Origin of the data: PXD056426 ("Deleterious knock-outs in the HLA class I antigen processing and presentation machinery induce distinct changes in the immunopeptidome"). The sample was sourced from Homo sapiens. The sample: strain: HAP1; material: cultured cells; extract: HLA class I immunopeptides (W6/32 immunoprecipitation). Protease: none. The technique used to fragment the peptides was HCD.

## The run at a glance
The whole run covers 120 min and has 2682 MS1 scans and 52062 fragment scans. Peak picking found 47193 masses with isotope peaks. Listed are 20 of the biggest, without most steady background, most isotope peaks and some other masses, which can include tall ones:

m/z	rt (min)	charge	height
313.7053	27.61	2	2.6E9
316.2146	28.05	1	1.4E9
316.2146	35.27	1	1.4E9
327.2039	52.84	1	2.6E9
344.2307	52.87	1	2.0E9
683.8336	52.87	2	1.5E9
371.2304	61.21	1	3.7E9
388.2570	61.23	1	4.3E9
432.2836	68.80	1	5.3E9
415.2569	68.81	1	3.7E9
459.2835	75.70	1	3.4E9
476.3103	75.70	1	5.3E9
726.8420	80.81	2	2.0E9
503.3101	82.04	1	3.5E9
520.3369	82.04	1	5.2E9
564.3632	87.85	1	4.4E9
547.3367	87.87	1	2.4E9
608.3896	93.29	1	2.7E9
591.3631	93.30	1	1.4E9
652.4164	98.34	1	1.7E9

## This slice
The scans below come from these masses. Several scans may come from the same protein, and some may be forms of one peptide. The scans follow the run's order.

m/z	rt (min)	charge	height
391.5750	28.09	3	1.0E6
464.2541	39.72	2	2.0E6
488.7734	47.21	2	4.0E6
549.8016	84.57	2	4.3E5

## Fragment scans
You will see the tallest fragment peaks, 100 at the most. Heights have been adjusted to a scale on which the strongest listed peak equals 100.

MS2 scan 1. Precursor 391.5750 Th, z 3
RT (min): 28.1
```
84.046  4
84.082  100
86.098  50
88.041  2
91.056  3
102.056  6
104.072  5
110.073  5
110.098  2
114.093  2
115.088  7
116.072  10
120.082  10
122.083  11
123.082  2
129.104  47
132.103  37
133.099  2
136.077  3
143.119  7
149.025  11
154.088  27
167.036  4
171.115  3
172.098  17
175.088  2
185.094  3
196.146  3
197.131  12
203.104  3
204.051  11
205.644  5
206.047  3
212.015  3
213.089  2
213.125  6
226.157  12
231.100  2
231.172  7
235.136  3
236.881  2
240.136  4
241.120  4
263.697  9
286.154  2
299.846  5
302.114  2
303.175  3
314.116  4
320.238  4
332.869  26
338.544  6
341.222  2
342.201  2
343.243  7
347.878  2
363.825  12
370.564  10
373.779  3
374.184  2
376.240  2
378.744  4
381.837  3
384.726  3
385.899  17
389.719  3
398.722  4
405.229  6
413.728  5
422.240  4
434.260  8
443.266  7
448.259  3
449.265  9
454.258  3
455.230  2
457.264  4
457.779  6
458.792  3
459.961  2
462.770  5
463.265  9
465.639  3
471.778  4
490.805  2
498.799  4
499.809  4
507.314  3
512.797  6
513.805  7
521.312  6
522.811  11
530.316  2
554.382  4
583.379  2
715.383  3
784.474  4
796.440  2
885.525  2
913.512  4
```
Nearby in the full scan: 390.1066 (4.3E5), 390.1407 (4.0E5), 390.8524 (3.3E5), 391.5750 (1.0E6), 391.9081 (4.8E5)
Assignments: no assignments
Possible sequences: not identified

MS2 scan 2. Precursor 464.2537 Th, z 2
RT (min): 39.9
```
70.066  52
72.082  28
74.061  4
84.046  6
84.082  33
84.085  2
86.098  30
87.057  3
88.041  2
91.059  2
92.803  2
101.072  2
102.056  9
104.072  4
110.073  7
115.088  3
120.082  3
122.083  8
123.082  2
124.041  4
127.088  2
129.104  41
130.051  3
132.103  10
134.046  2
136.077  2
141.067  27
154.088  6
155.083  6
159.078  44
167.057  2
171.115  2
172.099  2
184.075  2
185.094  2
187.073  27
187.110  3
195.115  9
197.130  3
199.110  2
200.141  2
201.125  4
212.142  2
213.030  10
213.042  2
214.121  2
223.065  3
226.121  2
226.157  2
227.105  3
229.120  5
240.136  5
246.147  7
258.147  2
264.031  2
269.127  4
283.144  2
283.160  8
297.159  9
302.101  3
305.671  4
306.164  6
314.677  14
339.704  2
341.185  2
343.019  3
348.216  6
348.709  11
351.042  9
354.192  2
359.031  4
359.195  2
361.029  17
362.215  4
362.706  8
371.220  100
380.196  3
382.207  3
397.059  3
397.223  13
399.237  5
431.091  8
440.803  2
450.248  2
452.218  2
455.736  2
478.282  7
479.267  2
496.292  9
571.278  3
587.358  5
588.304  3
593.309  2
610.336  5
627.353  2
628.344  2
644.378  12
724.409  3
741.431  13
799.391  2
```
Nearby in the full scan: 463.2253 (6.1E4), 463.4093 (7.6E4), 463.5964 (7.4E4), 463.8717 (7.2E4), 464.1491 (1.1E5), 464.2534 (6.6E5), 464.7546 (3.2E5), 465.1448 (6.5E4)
Assignments: y7 2+ 371.220, P immonium 70.066, a2 159.078, K-NH3 immonium 84.082, L/I immonium 86.098, V immonium 72.082, b2 187.073, y7 741.431, internal-PGNK 397.223, y6 644.378, y1 132.103, E immonium 102.056, internal-PGNKV 496.292, y7-NH3 2+ 362.706, y2 246.147, internal-PG 155.083, E-H2O immonium 84.046, internal-PGNKVN 610.336, y2-NH3 229.120, y5 587.358, internal-GNKV 399.237, internal-PGN 269.127, N immonium 87.057, internal-EP 227.105, y7-NH3 724.409, prec-NH3 2+ 455.736, internal-PG-CO 127.088, internal-EP-CO 199.110, y6-NH3 627.353, b6-H2O 2+ 283.144, internal-VN 214.121
Possible sequences:
- GEPGNKVNL [high]
- GEPGLRGEI [very low]
The fragments do not clearly separate these candidates.
From: Peroxiredoxin-5, mitochondrial (PRDX5, P30044)

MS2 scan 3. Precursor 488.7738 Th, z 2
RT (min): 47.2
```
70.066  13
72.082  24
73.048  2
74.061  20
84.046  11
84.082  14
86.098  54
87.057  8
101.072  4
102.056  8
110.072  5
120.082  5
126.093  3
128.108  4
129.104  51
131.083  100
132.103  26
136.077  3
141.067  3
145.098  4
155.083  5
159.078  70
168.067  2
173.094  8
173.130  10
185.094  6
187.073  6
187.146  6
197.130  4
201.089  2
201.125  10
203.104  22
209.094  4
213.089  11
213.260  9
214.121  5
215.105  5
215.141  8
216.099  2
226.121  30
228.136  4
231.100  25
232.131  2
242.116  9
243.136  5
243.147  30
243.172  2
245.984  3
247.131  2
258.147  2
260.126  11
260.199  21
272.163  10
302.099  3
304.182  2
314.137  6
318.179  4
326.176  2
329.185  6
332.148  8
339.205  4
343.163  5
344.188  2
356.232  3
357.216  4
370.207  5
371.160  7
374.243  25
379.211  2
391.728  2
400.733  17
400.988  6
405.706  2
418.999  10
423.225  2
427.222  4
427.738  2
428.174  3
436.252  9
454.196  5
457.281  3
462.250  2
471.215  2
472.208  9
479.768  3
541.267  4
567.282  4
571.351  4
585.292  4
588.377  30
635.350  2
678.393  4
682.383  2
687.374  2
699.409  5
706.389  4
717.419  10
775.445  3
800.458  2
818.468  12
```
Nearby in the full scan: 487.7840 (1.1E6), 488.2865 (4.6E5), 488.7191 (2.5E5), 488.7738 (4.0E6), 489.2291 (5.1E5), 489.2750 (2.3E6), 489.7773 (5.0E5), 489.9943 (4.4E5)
Assignments: a2 131.083, b2 159.078, L/I immonium 86.098, y5 588.377, internal-NK 243.147, y1 132.103, y3 374.243, internal-TE 231.100, internal-TE-CO 203.104, y2 260.199, T immonium 74.061, y7-H2O 2+ 400.733, K-NH3 immonium 84.082, y7 818.468, E-H2O immonium 84.046, internal-TE-H2O 213.089, b3 260.126, y6 717.419, b3-H2O 242.116, y8-H2O 2+ 436.252, b5-H2O 472.208, N immonium 87.057, internal-TET 332.148, internal-AT 173.094, internal-TI 215.141, E immonium 102.056, b4-H2O 371.160, internal-TET-H2O 314.137, internal-TI-CO 187.146, internal-TIN 329.185, internal-AT-H2O 155.083, y6-H2O 699.409, b6-H2O 585.292, y3-NH3 357.216, internal-IN 228.136, internal-AT-CO 145.098, y5-NH3 571.351, internal-TI-H2O 197.130, prec-H2O 2+ 479.768, b2-H2O 141.067, y3-H2O 356.232, internal-TINK 457.281, internal-ETI-H2O 326.176, y2-NH3 243.172, y7-H2O 800.458, a3 232.131, internal-ETI 344.188, b8 2+ 423.225
Possible sequences:
- SATETINKL [very high]
From: Desmoplakin (DSP, P15924)

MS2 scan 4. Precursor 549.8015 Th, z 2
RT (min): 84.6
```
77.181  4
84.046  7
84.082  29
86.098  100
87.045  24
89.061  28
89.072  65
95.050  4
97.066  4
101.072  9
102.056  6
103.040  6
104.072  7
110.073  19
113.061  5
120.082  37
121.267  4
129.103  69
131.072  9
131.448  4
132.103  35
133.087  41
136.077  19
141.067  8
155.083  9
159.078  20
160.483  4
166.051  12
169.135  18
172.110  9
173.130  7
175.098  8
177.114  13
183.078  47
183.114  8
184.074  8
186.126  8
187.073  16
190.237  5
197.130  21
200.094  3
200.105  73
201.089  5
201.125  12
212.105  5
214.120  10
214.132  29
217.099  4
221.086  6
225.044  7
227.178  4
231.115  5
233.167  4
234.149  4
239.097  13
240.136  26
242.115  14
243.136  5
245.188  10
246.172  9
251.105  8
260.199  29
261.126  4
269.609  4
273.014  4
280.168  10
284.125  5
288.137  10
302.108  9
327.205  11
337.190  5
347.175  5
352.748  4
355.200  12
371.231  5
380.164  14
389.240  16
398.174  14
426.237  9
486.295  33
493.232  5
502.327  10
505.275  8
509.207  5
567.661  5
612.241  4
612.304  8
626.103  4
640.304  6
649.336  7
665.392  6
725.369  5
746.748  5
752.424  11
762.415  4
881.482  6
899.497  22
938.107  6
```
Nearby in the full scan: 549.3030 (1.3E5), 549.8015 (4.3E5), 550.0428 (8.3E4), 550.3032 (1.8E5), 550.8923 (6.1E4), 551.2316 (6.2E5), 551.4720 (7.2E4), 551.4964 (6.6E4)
Assignments: L/I immonium 86.098, b2 200.105, b2-NH3 183.078, F immonium 120.082, y1 132.103, y2 260.199, K-NH3 immonium 84.082, y7 899.497, Y immonium 136.077, y3 389.240, internal-FSY 398.174, internal-FSY-H2O 380.164, y6 752.424, y4 502.327, a2 172.110, Q immonium 101.072, y8-H2O 2+ 505.275, E-H2O immonium 84.046, y7-H2O 881.482, E immonium 102.056, y5 665.392, internal-SYLE 493.232, y3-H2O 371.231, b3 347.175
Possible sequences:
- AQFSYLEKL [very high]
From: Phospholipid-transporting ATPase IB (ATP8A2, Q9NTI2)

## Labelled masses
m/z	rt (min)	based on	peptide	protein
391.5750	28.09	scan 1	unknown	-
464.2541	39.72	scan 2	GEPGNKVNL	PRDX5
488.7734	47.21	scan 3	SATETINKL	DSP
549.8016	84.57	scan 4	AQFSYLEKL	ATP8A2